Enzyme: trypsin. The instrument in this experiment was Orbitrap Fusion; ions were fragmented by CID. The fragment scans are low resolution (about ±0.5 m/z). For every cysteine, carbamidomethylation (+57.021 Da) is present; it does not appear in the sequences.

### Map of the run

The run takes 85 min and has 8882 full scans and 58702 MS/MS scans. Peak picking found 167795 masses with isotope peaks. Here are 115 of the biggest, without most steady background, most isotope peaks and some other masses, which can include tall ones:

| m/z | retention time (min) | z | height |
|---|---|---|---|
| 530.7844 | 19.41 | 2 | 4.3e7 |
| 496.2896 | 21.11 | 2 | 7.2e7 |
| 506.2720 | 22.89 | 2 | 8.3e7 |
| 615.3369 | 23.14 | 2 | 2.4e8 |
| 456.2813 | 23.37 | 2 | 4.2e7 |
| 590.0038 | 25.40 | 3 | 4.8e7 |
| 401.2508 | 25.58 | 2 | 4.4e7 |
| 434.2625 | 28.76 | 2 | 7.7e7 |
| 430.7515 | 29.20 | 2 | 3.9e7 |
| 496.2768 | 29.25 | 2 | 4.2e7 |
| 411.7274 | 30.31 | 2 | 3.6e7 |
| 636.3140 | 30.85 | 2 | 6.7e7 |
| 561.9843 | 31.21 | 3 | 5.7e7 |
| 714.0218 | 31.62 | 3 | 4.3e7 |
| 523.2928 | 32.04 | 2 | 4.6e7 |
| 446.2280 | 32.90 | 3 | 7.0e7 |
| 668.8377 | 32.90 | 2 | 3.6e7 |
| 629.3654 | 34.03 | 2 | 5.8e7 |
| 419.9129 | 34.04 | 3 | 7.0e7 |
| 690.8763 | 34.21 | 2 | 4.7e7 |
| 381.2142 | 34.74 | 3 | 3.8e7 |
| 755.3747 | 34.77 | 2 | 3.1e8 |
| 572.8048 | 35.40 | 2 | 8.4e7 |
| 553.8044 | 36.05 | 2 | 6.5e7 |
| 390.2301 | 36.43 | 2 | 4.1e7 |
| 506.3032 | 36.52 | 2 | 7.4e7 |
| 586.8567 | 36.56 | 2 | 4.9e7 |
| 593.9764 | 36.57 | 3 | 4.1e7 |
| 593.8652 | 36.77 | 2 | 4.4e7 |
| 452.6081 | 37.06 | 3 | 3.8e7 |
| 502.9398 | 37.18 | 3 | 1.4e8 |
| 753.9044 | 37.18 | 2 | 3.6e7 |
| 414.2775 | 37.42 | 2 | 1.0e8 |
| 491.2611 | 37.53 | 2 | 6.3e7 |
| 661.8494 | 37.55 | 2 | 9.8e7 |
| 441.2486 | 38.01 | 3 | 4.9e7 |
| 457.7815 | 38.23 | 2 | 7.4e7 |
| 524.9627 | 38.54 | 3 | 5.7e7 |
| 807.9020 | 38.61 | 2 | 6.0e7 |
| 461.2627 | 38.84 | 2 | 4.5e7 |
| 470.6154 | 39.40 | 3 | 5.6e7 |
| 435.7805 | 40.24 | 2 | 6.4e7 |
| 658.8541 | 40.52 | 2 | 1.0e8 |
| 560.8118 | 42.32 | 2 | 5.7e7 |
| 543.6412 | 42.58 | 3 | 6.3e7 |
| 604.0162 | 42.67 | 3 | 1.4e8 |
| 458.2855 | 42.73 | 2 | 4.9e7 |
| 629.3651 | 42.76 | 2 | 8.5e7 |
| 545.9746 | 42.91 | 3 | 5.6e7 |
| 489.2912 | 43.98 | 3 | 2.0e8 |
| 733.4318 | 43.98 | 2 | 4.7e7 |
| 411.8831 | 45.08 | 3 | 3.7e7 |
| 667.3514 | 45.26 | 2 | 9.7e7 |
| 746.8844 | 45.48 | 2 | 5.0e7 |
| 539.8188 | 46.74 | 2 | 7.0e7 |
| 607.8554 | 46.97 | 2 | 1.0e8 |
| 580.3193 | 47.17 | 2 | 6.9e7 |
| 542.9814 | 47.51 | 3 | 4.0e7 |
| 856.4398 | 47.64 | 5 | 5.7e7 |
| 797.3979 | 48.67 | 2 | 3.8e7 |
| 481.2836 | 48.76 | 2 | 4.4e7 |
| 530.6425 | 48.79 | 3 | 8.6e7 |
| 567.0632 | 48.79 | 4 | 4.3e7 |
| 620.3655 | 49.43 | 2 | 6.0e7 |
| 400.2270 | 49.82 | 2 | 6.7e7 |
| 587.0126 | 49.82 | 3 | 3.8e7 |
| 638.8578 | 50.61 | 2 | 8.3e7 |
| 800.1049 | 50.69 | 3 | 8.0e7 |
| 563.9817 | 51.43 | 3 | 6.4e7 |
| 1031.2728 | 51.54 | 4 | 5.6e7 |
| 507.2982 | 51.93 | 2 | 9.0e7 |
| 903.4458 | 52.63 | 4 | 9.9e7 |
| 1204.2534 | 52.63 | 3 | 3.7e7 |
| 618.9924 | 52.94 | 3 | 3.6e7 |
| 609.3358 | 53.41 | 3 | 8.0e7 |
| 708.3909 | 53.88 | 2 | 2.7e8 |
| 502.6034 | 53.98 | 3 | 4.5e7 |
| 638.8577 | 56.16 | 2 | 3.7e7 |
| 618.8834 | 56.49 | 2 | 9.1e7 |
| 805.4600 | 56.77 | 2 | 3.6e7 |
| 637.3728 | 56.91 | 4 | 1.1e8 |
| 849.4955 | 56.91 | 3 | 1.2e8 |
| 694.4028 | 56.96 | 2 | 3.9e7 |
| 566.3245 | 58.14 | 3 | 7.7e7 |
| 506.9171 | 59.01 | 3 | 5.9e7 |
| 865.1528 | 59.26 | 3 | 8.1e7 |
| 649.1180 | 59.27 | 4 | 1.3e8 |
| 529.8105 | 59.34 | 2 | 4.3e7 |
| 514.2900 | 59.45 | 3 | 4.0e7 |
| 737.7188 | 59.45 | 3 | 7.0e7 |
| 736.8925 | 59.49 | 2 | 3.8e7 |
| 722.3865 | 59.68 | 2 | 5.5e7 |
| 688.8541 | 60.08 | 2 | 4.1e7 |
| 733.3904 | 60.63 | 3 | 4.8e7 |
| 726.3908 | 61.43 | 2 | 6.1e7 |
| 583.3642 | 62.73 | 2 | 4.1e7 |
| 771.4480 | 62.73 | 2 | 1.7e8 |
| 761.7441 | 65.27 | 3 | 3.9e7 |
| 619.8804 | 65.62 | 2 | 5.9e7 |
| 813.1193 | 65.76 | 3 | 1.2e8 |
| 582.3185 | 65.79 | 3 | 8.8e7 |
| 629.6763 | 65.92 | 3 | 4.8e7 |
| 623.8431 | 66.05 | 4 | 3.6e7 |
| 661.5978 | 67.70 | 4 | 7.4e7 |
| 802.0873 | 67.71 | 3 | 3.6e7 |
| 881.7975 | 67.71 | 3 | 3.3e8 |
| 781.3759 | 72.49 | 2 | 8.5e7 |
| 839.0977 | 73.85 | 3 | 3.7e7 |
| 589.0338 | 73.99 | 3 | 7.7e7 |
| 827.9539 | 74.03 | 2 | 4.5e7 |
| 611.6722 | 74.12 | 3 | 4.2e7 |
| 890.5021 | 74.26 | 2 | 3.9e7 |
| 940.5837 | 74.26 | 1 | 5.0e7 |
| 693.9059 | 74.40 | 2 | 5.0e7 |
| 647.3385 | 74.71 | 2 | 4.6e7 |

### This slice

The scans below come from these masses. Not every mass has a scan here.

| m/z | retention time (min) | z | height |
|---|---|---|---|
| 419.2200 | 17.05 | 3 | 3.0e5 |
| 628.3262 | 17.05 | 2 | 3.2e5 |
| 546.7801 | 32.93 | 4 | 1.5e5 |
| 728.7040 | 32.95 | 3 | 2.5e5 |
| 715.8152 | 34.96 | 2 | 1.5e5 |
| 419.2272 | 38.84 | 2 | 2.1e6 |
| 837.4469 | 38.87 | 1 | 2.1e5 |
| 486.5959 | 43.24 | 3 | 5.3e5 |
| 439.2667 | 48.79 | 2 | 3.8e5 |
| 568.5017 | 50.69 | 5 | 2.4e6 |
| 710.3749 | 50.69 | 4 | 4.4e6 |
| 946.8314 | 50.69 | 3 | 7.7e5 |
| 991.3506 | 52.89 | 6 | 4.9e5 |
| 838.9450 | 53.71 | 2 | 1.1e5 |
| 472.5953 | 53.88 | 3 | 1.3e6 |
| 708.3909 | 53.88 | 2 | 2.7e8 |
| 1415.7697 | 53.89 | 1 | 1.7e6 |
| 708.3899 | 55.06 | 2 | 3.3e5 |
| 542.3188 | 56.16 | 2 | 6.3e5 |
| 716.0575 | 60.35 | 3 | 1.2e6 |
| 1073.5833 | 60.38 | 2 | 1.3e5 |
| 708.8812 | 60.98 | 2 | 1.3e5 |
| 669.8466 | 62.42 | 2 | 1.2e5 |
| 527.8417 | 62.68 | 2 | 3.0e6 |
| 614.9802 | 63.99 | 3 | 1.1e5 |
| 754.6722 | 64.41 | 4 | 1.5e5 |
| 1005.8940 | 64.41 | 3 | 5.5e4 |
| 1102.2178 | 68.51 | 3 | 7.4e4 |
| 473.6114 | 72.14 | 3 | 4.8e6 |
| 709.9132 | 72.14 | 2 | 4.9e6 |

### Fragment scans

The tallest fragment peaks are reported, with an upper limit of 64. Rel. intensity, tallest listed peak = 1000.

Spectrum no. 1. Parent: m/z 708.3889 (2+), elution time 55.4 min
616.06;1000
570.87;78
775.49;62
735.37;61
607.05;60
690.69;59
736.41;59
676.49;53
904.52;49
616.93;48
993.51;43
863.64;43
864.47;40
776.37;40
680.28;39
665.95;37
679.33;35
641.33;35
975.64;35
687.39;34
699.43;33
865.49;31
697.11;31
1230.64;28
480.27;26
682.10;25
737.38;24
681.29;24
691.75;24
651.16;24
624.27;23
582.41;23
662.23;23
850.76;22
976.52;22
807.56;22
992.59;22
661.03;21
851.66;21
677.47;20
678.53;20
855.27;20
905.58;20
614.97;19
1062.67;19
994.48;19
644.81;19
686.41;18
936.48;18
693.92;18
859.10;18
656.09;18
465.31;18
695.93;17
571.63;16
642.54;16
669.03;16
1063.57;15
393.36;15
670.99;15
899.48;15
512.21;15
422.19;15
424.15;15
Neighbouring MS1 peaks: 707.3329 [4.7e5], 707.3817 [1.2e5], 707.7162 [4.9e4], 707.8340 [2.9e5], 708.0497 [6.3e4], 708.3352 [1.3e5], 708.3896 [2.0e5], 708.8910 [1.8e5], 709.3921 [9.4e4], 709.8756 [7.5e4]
Best hit: NAPASAEPVVSVFK
Probability: 99%
Other possibilities: none found
Identified fragments:
y12^2+	616.06
y7	775.49
y8	904.52
y7 iso1	776.37
b7	641.33
y9	975.64
precursor-H2O^2+	699.43
y12	1230.64
y4	480.27
b7-NH3	624.27
y9 iso1	976.52
y8 iso1	905.58
b10	936.48

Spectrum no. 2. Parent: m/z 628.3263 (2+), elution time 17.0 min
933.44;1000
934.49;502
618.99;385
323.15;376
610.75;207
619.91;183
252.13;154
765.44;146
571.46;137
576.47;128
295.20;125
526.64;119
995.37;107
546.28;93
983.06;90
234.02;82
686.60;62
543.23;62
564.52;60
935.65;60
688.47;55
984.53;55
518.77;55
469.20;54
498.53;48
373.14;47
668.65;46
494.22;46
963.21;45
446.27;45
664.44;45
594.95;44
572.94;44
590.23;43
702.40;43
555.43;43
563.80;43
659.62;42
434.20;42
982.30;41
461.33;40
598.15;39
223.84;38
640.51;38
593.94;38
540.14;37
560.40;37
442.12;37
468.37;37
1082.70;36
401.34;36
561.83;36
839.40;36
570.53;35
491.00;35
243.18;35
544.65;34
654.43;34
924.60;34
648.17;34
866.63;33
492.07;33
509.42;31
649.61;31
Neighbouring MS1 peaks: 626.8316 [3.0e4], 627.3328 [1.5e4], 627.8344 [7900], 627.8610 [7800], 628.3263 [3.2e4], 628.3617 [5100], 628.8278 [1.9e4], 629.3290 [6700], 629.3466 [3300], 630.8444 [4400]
Best hit: GGHAPAPAHGEVR
Probability: 99%
Other possibilities: none found
Identified fragments:
y9	933.44
y9 iso1	934.49
precursor-H2O^2+	618.99
b4	323.15
b3	252.13
y7	765.44
y11^2+	571.46
a4	295.20
b3-H2O	234.02

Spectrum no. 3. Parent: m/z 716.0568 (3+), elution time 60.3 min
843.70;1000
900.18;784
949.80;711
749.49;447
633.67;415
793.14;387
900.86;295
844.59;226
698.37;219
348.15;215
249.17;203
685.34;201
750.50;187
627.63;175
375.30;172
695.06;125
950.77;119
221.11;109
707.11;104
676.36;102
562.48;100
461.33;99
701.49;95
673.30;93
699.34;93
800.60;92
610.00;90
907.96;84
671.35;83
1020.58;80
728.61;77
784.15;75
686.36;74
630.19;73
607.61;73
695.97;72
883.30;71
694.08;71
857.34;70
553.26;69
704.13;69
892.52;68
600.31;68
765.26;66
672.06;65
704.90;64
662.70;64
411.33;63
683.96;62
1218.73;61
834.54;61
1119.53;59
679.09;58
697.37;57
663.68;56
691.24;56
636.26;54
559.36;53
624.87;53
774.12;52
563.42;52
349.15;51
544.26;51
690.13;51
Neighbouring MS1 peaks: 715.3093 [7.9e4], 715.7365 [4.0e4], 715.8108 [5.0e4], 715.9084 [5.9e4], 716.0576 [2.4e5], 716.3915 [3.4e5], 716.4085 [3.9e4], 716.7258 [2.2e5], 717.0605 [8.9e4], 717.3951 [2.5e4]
Best hit: TFVLTENQSTYIPVAAVHR
Probability: 99%
Other possibilities: none found
Identified fragments:
y15^2+	843.70
y16^2+	900.18
y17^2+	949.80
y7	749.49
y17^3+	633.67
y14^2+	793.14
b3	348.15
b2	249.17
y7 iso1	750.50
y7^2+	375.30
a2	221.11
b5	562.48
b4	461.33
b6-H2O	673.30
y12^2+	671.35
b9	1020.58
y13^2+	728.61
y11^2+	607.61
y5	553.26
y3	411.33
y15-H2O^2+	834.54
b5-H2O	544.26

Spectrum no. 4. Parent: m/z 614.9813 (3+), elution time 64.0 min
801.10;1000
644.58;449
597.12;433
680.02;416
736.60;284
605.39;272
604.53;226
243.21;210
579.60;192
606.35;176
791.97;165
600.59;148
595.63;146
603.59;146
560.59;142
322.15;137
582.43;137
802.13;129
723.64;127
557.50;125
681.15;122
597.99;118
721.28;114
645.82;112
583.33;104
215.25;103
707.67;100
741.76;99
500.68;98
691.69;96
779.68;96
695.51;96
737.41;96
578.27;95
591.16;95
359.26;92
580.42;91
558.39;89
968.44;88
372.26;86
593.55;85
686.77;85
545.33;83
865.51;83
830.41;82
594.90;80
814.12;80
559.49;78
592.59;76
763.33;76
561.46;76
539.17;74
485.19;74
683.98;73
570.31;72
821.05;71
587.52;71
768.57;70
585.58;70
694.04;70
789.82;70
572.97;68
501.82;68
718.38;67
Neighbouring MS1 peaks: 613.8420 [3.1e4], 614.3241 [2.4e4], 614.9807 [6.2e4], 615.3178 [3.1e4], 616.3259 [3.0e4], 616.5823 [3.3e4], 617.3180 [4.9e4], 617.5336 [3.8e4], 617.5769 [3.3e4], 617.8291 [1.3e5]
Best hit: LEELAPAHVDSPFDFR
Probability: 98%
Other possibilities: none found
Identified fragments:
y14^2+	801.10
y11^2+	644.58
y12^2+	680.02
y13^2+	736.60
b2 or b4^2+	243.21
y10^2+	595.63
y9^2+	560.59
y2	322.15
b3	372.26
y15^2+	865.51
b4	485.19
y6	768.57
b11-H2O^2+	572.97

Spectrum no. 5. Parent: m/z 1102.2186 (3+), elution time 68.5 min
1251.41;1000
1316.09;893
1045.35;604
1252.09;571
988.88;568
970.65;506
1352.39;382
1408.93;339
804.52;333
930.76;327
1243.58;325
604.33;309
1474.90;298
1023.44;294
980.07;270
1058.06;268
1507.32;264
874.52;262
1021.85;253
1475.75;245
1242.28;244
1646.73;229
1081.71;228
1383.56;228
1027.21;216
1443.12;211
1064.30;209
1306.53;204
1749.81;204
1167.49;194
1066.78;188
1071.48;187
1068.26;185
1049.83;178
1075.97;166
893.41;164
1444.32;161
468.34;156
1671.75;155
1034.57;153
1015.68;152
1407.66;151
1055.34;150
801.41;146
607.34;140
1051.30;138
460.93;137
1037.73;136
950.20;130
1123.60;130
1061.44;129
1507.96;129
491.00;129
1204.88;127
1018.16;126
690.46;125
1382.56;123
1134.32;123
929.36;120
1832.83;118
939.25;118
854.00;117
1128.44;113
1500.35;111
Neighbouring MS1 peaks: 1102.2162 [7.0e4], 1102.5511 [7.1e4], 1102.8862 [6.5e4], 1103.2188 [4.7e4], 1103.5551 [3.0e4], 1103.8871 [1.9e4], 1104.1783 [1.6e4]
Best hit: YQQALAEPAEASYHVATPELNAPYIAEMAR
Probability: 90%
Other possibilities: none found
Identified fragments:
y23^2+	1251.41
y24^2+	1316.09
b7	804.52
b5	604.33
y13	1474.90
y18^2+	1023.44
y28^2+	1507.32
y9	1021.85
y13 iso1	1475.75
y27^2+	1443.12
y21^2+	1167.49
y26^2+	1407.66
y6	690.46
y26^3+	939.25

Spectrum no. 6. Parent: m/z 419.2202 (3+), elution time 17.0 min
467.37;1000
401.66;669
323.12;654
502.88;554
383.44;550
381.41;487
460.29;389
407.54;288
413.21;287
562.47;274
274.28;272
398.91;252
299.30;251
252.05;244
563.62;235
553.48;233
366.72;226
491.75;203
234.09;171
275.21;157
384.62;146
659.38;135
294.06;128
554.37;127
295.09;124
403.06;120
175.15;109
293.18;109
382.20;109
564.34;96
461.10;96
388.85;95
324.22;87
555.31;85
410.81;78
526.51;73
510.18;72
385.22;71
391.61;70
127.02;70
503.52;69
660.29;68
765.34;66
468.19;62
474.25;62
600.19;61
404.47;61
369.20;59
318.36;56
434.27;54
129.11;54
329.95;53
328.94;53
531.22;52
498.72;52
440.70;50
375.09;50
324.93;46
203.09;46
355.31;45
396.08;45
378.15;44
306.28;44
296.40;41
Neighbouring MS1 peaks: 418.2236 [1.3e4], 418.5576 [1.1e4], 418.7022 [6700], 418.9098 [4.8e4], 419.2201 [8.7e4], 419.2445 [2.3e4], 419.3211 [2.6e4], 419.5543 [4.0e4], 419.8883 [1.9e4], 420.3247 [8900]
Same neutral mass as scan 2, at another charge and at about the same time. Recurring here: that scan's b3, b4 and y7.
Best hit: GGHAPAPAHGEVR
Probability: 99%
Other possibilities: none found
Identified fragments:
y9^2+	467.37
b4	323.12
y10^2+	502.88
y7^2+	383.44
y11^3+	381.41
y4	460.29
y11-H2O^2+	562.47
y2	274.28
b9^2+	398.91
y5^2+	299.30
b3	252.05
b11^2+	491.75
b3-H2O	234.09
b8	659.38
y1	175.15
y4 iso1	461.10
y3-H2O	385.22
b8 iso1	660.29
y7	765.34

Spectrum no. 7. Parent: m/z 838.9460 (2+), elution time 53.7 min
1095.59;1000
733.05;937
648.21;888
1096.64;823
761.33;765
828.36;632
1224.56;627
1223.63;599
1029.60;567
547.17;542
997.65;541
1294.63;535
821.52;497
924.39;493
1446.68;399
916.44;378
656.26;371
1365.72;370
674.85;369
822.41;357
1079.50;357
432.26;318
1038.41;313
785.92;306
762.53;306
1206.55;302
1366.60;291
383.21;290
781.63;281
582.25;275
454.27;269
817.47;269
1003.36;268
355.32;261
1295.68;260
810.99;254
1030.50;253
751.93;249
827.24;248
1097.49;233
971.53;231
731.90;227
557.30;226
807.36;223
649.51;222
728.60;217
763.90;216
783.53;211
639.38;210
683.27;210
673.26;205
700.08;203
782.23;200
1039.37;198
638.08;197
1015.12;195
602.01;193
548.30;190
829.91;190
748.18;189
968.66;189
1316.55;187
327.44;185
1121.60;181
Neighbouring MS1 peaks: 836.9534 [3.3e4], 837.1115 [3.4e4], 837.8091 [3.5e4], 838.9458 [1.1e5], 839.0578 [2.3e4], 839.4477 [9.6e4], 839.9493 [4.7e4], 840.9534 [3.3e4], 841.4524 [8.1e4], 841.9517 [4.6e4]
Best hit: LVVAAQGNYLTDAEGR
Probability: 99%
Other possibilities: none found
Identified fragments:
y10	1095.59
y14^2+	733.05
y6	648.21
y10 iso1	1096.64
y7	761.33
y11	1223.63
b10	1029.60
y5	547.17
y12	1294.63
y8	924.39
b9	916.44
y13	1365.72
y4	432.26
y9	1038.41
y7 iso1	762.53
y13 iso1	1366.60
b4	383.21
b6	582.25
b5	454.27
a4	355.32
y12 iso1	1295.68
b10 iso1	1030.50
b7	639.38
y13^2+	683.27
y9 iso1	1039.37
y5 iso1	548.30
precursor-H2O^2+	829.91
b13	1316.55

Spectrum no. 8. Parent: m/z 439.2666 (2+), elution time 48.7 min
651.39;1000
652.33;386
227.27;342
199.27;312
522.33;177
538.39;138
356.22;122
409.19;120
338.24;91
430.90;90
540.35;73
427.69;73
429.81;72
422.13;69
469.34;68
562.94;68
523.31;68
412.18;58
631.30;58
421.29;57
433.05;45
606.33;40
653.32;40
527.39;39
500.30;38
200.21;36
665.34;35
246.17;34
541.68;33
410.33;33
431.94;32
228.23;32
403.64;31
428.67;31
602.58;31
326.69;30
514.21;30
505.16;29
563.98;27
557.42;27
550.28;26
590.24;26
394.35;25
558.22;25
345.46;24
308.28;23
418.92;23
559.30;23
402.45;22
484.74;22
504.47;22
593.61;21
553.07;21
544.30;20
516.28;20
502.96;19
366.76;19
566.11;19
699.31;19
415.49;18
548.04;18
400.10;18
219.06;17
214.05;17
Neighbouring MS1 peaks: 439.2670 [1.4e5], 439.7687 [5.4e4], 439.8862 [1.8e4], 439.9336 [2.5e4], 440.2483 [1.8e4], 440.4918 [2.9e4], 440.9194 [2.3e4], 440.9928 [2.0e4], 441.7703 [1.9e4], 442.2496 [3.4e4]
Best hit: LIELAYR
Probability: 90%
Other possibilities: none found
Identified fragments:
y5	651.39
y5 iso1	652.33
b2	227.27
a2	199.27
y4	522.33
b3	356.22
y3	409.19
y2 or b3-H2O	338.24
b5	540.35
b4	469.34
y4 iso1	523.31
y3 iso1	410.33

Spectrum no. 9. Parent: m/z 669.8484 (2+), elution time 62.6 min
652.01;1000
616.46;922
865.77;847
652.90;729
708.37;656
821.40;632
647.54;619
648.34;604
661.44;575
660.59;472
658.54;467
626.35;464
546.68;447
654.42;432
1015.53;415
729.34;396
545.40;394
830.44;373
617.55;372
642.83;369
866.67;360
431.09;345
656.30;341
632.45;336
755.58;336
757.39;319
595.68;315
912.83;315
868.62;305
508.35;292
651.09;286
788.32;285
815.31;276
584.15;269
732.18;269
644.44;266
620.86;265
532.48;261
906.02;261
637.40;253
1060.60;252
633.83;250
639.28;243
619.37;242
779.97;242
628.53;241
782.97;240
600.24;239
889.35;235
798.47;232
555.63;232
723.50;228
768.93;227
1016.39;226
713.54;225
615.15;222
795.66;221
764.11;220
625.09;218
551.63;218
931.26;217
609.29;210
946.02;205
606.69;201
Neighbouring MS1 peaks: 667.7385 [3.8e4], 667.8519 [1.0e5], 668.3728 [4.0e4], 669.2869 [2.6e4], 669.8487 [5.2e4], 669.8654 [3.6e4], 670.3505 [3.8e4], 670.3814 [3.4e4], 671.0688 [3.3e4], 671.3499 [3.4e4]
Best hit: MFETTLAQLER
Probability: 85%
Other possibilities: something else (confidence 15%)
Identified fragments:
y5	616.46
precursor-H2O^2+	660.59
y6	729.34
y4	545.40
y7	830.44
y5 iso1	617.55
y9	1060.60
b6	723.50

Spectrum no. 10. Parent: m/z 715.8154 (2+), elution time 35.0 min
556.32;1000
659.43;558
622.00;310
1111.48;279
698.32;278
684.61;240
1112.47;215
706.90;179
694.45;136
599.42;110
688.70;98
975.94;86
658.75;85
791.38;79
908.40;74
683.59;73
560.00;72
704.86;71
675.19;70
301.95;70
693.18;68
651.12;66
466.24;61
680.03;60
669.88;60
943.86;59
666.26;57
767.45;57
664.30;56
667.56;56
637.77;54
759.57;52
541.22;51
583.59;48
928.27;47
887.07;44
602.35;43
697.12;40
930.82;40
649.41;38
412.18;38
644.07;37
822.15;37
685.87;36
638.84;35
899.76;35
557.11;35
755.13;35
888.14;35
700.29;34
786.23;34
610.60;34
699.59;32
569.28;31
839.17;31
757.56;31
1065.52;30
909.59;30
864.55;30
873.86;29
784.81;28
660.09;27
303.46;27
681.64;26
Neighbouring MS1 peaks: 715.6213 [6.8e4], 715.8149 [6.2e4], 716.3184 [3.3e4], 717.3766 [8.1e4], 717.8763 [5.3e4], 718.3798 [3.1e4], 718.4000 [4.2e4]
Best hit: STMPSCTEAYGAR
Probability: 99%
Other possibilities: none found
Identified fragments:
y10^2+	556.32
y11^2+	622.00
y10	1111.48
y10 iso1	1112.47
precursor-H2O^2+	706.90
y4	466.24
y6	666.26
y7	767.45
b6	664.30

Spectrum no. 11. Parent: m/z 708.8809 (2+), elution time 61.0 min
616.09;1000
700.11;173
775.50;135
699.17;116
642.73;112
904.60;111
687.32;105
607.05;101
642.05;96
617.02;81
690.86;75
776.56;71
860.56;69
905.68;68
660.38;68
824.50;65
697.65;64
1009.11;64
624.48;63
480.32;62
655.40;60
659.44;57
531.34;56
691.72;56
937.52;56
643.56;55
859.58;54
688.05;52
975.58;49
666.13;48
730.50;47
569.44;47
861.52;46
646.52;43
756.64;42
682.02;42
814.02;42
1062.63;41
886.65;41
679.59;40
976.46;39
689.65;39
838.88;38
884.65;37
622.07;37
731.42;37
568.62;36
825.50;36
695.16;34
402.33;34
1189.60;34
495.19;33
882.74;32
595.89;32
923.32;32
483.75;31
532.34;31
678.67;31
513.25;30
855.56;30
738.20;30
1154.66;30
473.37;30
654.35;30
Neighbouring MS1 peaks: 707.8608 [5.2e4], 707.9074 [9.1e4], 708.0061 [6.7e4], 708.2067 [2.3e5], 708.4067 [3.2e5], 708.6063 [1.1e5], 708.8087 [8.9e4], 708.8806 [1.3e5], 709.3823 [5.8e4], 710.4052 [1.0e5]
Compared with scan 1, the neutral mass is about 0.98 Da heavier. Recurring here: that scan's y4, y7, y8, y9 and y12^2+.
Best hit: N[Deamidated]APASAEPVVSVFK
Probability: 98%
Other possibilities: none found
Identified fragments:
y12^2+	616.09
precursor-H2O^2+	700.11
y7	775.50
y8	904.60
y12-H2O^2+	607.05
y7 iso1	776.56
y8 iso1	905.68
y4	480.32
b10	937.52
y9	975.58
y10	1062.63
b6-H2O	495.19
b6	513.25

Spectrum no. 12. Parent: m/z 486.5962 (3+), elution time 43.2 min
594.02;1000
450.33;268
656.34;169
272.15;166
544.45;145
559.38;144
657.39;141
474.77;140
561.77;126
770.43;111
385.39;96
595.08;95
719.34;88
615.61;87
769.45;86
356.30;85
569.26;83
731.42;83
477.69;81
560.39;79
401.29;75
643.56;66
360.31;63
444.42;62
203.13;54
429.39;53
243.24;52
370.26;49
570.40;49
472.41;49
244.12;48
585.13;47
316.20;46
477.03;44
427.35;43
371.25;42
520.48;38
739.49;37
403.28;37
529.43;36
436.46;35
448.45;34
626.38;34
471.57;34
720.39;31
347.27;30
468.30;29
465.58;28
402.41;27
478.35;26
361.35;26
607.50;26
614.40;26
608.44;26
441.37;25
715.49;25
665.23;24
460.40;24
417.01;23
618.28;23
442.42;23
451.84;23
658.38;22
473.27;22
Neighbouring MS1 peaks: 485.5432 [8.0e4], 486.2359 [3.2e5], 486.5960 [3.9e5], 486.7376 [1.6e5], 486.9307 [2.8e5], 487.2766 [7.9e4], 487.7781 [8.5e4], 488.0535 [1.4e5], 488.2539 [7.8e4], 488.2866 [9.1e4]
Best hit: DGVVRVICSAEPR
Probability: 99%
Other possibilities: none found
Identified fragments:
y10^2+ or b11^2+	594.02
b8^2+	450.33
y2 or b3	272.15
y9^2+	544.45
y5	559.38
y6	719.34
y3	401.29
b7^2+	370.26
b7	739.49
b6	626.38
y6 iso1	720.39
y3 iso1	402.41

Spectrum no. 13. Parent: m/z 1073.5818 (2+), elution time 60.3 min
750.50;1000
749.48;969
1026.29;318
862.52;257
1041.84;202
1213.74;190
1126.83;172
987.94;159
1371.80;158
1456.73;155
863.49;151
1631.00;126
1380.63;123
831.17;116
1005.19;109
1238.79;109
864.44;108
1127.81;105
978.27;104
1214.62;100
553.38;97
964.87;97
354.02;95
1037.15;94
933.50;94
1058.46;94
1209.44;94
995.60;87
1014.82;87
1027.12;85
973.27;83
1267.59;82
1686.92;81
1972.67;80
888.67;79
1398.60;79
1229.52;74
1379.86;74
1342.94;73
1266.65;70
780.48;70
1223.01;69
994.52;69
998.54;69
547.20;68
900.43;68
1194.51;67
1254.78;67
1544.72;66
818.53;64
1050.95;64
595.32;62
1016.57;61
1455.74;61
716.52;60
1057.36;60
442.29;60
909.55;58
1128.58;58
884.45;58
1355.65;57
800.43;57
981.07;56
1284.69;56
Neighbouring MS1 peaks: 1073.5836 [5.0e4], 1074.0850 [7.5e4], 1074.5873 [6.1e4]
Best hit: TFVLTENQSTYIPVAAVHR
Probability: 90%
Other possibilities: none found
Identified fragments:
y7	749.48
y8	862.52
y11	1213.74
y10	1126.83
y8 iso1	863.49
b12-NH3	1380.63
y10 iso1	1127.81
y11 iso1	1214.62
y5	553.38
b8	933.50
b11-NH3	1267.59
b12-H2O	1379.86
b11-H2O	1266.65
y13	1455.74
b11	1284.69

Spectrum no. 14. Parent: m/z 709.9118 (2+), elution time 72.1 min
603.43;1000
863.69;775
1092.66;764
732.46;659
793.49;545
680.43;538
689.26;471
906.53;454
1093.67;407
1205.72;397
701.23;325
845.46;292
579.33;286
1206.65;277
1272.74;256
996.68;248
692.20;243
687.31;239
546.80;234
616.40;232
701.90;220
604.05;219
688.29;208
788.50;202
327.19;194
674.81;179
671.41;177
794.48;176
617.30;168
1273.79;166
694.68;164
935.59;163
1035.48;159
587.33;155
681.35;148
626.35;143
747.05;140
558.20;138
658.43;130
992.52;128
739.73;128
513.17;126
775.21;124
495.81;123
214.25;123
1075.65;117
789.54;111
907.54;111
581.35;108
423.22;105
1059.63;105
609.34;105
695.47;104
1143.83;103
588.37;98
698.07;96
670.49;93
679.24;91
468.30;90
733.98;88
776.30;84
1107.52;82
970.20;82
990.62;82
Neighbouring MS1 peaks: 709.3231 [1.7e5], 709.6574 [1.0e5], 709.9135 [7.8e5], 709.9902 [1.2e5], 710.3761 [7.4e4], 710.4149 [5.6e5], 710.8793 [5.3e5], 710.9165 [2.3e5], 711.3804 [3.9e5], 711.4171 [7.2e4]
Best hit: NVIGEILTRFEK
Probability: 99%
Other possibilities: none found
Identified fragments:
y10^2+	603.43
y9	1092.66
y6	793.49
y5	680.43
y7	906.53
y9 iso1	1093.67
y10	1205.72
precursor-H2O^2+	701.23
y4	579.33
y10 iso1	1206.65
b11	1272.74
b9	996.68
y9^2+	546.80
b3	327.19
y6 iso1	794.48
b11 iso1	1273.79
y8	1035.48
y5 iso1	681.35
b6	626.35
b5	513.17
b2	214.25
y9-NH3	1075.65
y7 iso1	907.54
y3	423.22
b6-NH3	609.34
b10	1143.83

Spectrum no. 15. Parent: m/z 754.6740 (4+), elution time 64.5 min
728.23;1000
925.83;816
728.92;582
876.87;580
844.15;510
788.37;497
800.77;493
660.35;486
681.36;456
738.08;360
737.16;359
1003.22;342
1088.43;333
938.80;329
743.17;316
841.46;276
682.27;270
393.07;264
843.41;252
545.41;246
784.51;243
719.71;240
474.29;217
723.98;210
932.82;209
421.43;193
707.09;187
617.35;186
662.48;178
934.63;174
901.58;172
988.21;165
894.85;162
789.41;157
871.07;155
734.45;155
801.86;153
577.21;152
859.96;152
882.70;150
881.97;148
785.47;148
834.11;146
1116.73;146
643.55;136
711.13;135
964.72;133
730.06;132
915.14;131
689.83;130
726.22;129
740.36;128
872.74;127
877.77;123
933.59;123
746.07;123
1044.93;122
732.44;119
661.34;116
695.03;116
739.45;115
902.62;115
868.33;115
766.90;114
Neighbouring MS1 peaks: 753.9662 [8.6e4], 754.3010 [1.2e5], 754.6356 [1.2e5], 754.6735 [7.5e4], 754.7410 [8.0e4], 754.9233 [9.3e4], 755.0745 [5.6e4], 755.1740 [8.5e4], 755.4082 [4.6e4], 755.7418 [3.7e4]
Best hit: AAVFVEPGRIELQDKPIPDVGPNDALVR
Probability: 90%
Other possibilities: none found
Identified fragments:
y25^3+	925.83
y24^3+	876.87
y22^3+	800.77
b20^2+	1088.43
y8	841.46
y7	784.51
b17^2+	932.82
y8^2+	421.43
b6	617.35
y7 iso1	785.47
b21^2+	1116.73
y14^2+	746.07

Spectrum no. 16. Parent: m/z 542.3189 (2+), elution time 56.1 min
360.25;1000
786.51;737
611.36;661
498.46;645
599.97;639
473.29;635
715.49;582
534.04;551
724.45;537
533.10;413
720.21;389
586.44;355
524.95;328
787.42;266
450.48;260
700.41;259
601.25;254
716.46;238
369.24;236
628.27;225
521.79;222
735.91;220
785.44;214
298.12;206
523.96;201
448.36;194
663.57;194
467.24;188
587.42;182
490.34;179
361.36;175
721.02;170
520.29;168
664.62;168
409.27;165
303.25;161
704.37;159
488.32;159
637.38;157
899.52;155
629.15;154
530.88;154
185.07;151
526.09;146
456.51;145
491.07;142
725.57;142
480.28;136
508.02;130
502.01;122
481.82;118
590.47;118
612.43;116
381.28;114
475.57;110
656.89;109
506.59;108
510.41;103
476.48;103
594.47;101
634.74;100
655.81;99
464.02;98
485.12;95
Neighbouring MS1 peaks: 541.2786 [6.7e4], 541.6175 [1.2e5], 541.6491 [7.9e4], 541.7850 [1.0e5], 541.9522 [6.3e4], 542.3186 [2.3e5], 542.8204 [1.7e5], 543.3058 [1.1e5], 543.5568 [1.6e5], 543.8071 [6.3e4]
Best hit: SPIAELIGQR
Probability: 99%
Other possibilities: none found
Identified fragments:
y3	360.25
y7	786.51
b6	611.36
y4	473.29
y6	715.49
b7	724.45
precursor-H2O^2+	533.10
y5	586.44
y7 iso1	787.42
y8^2+	450.48
y6 iso1	716.46
b4	369.24
b3	298.12
y5 iso1	587.42
y3 iso1	361.36
y2	303.25
y8	899.52
b2	185.07
b7 iso1	725.57
b5-H2O	480.28
b6 iso1	612.43

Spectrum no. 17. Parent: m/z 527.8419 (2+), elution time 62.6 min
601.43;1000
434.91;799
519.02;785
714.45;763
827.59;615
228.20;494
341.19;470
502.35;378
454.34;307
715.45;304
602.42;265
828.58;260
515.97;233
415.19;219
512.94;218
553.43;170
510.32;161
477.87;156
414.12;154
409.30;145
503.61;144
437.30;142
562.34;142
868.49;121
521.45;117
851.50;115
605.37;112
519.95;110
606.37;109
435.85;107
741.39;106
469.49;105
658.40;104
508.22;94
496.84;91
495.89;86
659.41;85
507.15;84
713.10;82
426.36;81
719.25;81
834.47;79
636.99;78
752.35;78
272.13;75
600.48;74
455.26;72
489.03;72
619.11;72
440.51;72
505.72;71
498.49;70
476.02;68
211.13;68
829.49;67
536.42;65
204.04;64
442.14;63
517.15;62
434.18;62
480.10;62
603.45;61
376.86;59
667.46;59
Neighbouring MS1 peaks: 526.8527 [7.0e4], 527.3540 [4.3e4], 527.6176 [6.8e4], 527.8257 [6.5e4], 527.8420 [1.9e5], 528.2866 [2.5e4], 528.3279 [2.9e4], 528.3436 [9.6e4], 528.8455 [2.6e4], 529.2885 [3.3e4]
Best hit: LNLLVNALGK
Probability: 99%
Other possibilities: none found
Identified fragments:
y6	601.43
precursor-H2O^2+	519.02
y7	714.45
y8	827.59
b2	228.20
b3	341.19
y5	502.35
b4	454.34
y7 iso1	715.45
y6 iso1	602.42
y8 iso1	828.58
b5	553.43
b4-NH3	437.30
b8	851.50
a4	426.36
b8-NH3	834.47
b4 iso1	455.26
b2-NH3	211.13
b5-NH3	536.42
y2	204.04
b6	667.46

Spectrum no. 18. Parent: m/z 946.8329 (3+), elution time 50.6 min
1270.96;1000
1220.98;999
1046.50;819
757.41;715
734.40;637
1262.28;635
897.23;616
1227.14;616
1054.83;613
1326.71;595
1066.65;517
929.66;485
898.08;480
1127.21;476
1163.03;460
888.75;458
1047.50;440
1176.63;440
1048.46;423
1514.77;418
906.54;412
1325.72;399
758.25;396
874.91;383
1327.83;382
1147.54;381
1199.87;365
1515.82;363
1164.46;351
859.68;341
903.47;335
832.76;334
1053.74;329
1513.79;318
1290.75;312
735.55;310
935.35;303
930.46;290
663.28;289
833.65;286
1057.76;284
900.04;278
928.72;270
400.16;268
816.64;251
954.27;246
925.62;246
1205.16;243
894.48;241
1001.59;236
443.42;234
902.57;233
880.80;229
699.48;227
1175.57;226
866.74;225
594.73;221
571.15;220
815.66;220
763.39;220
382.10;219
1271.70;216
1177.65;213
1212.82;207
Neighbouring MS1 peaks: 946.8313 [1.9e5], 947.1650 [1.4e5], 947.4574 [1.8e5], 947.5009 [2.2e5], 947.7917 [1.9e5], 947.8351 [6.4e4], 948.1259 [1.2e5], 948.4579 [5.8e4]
Best hit: LKDQHLAENYLPLKEPHLLADHED
Probability: 90%
Other possibilities: none found
Identified fragments:
y9	1046.50
y13^2+	757.41
b15^2+	897.23
b19^2+	1127.21
b20^2+	1163.03
y9 iso1	1047.50
b11	1325.72
b22^3+	859.68
b14^2+	832.76
y13	1513.79
b8	935.35
b11^2+	663.28
y3	400.16
b23^3+	902.57
y6	699.48
y10	1175.57
y22^3+	866.74
y3-H2O	382.10
b10	1212.82

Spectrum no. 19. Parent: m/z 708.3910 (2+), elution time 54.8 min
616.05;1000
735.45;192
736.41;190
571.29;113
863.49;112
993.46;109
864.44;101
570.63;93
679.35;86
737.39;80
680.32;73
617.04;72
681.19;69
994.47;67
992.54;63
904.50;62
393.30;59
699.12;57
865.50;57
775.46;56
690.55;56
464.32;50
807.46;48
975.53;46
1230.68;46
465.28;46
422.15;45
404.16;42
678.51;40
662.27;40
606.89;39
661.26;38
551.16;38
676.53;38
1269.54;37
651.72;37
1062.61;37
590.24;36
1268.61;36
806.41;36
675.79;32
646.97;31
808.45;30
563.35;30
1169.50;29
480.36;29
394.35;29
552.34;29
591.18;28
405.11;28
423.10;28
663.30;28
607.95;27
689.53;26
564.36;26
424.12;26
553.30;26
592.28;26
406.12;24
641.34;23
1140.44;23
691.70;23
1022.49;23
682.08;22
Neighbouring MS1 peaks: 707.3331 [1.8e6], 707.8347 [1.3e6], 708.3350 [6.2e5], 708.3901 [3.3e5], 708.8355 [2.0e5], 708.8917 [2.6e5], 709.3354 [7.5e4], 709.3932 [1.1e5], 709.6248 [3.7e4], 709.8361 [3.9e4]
The same precursor as scan 1. Shared peaks include that scan's b7, y4, y7, y8, y9, y12 and y12^2+.
Best hit: NAPASAEPVVSVFK
Probability: 99%
Other possibilities: none found
Identified fragments:
y12^2+	616.05
y8	904.50
y3	393.30
y7	775.46
y9	975.53
y12	1230.68
y6	678.51
b13	1269.54
y10	1062.61
y4	480.36
b7	641.34

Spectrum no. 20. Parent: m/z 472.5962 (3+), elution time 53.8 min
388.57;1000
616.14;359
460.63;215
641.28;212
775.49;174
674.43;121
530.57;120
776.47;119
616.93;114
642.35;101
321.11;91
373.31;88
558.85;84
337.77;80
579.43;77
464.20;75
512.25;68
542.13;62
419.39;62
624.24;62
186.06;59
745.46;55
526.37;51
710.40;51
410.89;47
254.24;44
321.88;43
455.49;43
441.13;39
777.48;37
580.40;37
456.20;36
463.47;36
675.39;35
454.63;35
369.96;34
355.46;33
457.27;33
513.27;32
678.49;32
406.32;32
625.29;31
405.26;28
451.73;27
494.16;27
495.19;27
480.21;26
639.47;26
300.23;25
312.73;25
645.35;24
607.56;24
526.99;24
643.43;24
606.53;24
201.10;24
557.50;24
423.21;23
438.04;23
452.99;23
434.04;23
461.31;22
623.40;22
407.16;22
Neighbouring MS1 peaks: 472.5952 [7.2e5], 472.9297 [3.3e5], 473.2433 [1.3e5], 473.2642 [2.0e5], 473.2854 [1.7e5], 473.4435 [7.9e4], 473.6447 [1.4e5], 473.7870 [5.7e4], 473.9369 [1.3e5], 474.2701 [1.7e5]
The same neutral mass as scan 19, at another charge. Shared peaks include scan 19's b7, y4, y6, y7 and y12^2+.
Best hit: NAPASAEPVVSVFK
Probability: 99%
Other possibilities: none found
Identified fragments:
y7^2+	388.57
y12^2+	616.14
b7	641.28
y7	775.49
b7 iso1	642.35
b7^2+	321.11
y5	579.43
b2	186.06
b5	441.13
y5 iso1	580.40
y6	678.49
y4	480.21
b5-H2O	423.21

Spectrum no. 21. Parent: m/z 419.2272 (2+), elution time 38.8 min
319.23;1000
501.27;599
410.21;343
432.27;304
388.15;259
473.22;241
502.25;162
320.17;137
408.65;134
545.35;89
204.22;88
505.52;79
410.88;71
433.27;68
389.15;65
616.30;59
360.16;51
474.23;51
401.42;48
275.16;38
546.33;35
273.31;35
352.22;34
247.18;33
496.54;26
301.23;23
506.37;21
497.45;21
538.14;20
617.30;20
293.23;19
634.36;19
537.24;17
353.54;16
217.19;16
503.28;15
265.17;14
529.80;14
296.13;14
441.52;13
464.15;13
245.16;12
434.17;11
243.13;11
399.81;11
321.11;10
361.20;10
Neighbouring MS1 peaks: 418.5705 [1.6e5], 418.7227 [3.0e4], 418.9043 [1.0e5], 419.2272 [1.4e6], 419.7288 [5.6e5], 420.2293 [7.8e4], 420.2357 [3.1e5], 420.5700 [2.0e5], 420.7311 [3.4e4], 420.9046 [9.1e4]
Best hit: EYLIDGK
Probability: 98%
Other possibilities: none found
Identified fragments:
y3	319.23
b4-H2O	501.27
precursor-H2O^2+	410.21
y4	432.27
b3-H2O	388.15
b4-H2O iso1	502.25
y5	545.35
y2	204.22
y4 iso1	433.27
b3-H2O iso1	389.15
b5-H2O	616.30
b2-H2O	275.16
y5 iso1	546.33
y5^2+	273.31
y3-H2O	301.23
b5-H2O iso1	617.30

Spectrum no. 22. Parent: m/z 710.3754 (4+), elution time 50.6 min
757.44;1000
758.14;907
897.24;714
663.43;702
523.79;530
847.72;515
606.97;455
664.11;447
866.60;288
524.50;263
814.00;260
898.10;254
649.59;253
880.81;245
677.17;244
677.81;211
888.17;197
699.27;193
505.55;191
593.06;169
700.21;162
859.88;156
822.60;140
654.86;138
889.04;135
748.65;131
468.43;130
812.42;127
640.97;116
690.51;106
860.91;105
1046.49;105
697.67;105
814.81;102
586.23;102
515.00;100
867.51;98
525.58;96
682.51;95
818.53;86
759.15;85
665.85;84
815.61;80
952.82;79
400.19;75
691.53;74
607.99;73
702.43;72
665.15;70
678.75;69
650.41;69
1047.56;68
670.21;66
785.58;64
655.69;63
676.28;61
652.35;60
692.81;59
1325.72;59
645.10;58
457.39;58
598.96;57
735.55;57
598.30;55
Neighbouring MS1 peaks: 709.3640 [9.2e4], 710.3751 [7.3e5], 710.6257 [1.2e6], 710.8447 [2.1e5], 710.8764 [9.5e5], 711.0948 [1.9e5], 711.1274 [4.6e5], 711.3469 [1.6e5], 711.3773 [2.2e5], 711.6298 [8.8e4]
Same neutral mass as scan 18, in a different charge state and at about the same time. The peaks in common include that scan's b11, b11^2+, b15^2+, y3, y6, y9, y13^2+ and y22^3+.
Best hit: LKDQHLAENYLPLKEPHLLADHED
Probability: 99%
Other possibilities: none found
Identified fragments:
y13^2+	757.44
b15^2+	897.24
b11^2+	663.43
y9^2+	523.79
b10^2+	606.97
y22^3+	866.60
y14^2+ or b21^3+	814.00
b15-H2O^2+	888.17
y6	699.27
y13^3+	505.55
b8^2+	468.43
y7	812.42
y9	1046.49
y5	586.23
y4	515.00
y16^2+	952.82
y3	400.19
y9 iso1	1047.56
y20^3+	785.58
y11^2+	652.35
b11	1325.72
b6	735.55

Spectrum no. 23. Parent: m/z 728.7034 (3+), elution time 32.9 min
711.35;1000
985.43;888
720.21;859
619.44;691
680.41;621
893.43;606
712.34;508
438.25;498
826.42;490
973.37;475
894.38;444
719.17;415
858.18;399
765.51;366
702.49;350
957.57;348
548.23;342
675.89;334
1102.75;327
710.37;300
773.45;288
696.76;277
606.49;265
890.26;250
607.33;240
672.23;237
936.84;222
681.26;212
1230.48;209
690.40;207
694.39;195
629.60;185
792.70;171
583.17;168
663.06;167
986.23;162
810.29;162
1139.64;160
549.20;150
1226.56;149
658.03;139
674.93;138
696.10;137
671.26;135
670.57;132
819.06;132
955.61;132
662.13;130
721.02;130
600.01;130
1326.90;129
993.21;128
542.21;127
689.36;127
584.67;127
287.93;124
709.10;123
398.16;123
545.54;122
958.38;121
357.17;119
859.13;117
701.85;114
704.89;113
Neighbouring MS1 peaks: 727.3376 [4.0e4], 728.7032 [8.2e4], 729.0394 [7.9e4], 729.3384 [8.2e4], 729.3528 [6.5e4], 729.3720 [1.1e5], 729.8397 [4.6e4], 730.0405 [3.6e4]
Best hit: AAQKALNEKGAEFDYGSASAR
Probability: 99%
Other possibilities: none found
Identified fragments:
y7	711.35
y17^2+	893.43
y7 iso1	712.34
b8 or y8	826.42
y9	973.37
y16^2+	858.18
y18^2+	957.57
y6	548.23
b12^2+	606.49
y12	1230.48
y6 iso1	549.20
b15^2+	819.06

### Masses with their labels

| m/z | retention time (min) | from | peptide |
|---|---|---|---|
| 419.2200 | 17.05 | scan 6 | GGHAPAPAHGEVR |
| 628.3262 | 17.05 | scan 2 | GGHAPAPAHGEVR |
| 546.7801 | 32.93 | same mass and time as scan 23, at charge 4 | AAQKALNEKGAEFDYGSASAR |
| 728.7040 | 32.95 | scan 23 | AAQKALNEKGAEFDYGSASAR |
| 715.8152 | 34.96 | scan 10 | STMPSCTEAYGAR |
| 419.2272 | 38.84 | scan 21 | EYLIDGK |
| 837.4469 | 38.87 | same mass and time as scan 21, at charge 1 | EYLIDGK |
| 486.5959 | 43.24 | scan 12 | DGVVRVICSAEPR |
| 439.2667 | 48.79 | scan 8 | LIELAYR |
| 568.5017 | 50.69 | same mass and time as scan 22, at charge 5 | LKDQHLAENYLPLKEPHLLADHED |
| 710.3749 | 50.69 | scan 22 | LKDQHLAENYLPLKEPHLLADHED |
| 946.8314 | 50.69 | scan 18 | LKDQHLAENYLPLKEPHLLADHED |
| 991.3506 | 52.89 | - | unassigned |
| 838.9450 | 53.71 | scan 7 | LVVAAQGNYLTDAEGR |
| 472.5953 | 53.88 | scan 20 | NAPASAEPVVSVFK |
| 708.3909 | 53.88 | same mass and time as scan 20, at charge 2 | NAPASAEPVVSVFK |
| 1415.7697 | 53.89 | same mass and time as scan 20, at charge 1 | NAPASAEPVVSVFK |
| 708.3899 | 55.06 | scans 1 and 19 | NAPASAEPVVSVFK |
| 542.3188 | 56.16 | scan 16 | SPIAELIGQR |
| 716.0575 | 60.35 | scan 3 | TFVLTENQSTYIPVAAVHR |
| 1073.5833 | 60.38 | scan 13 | TFVLTENQSTYIPVAAVHR |
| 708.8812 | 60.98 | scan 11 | N[Deamidated]APASAEPVVSVFK |
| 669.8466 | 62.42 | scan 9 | MFETTLAQLER |
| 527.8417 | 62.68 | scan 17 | LNLLVNALGK |
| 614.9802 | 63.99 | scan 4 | LEELAPAHVDSPFDFR |
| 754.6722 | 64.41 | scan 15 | AAVFVEPGRIELQDKPIPDVGPNDALVR |
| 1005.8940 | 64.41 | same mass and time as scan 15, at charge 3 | AAVFVEPGRIELQDKPIPDVGPNDALVR |
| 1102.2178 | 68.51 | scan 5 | YQQALAEPAEASYHVATPELNAPYIAEMAR |
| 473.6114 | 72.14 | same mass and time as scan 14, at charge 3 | NVIGEILTRFEK |
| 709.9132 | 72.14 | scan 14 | NVIGEILTRFEK |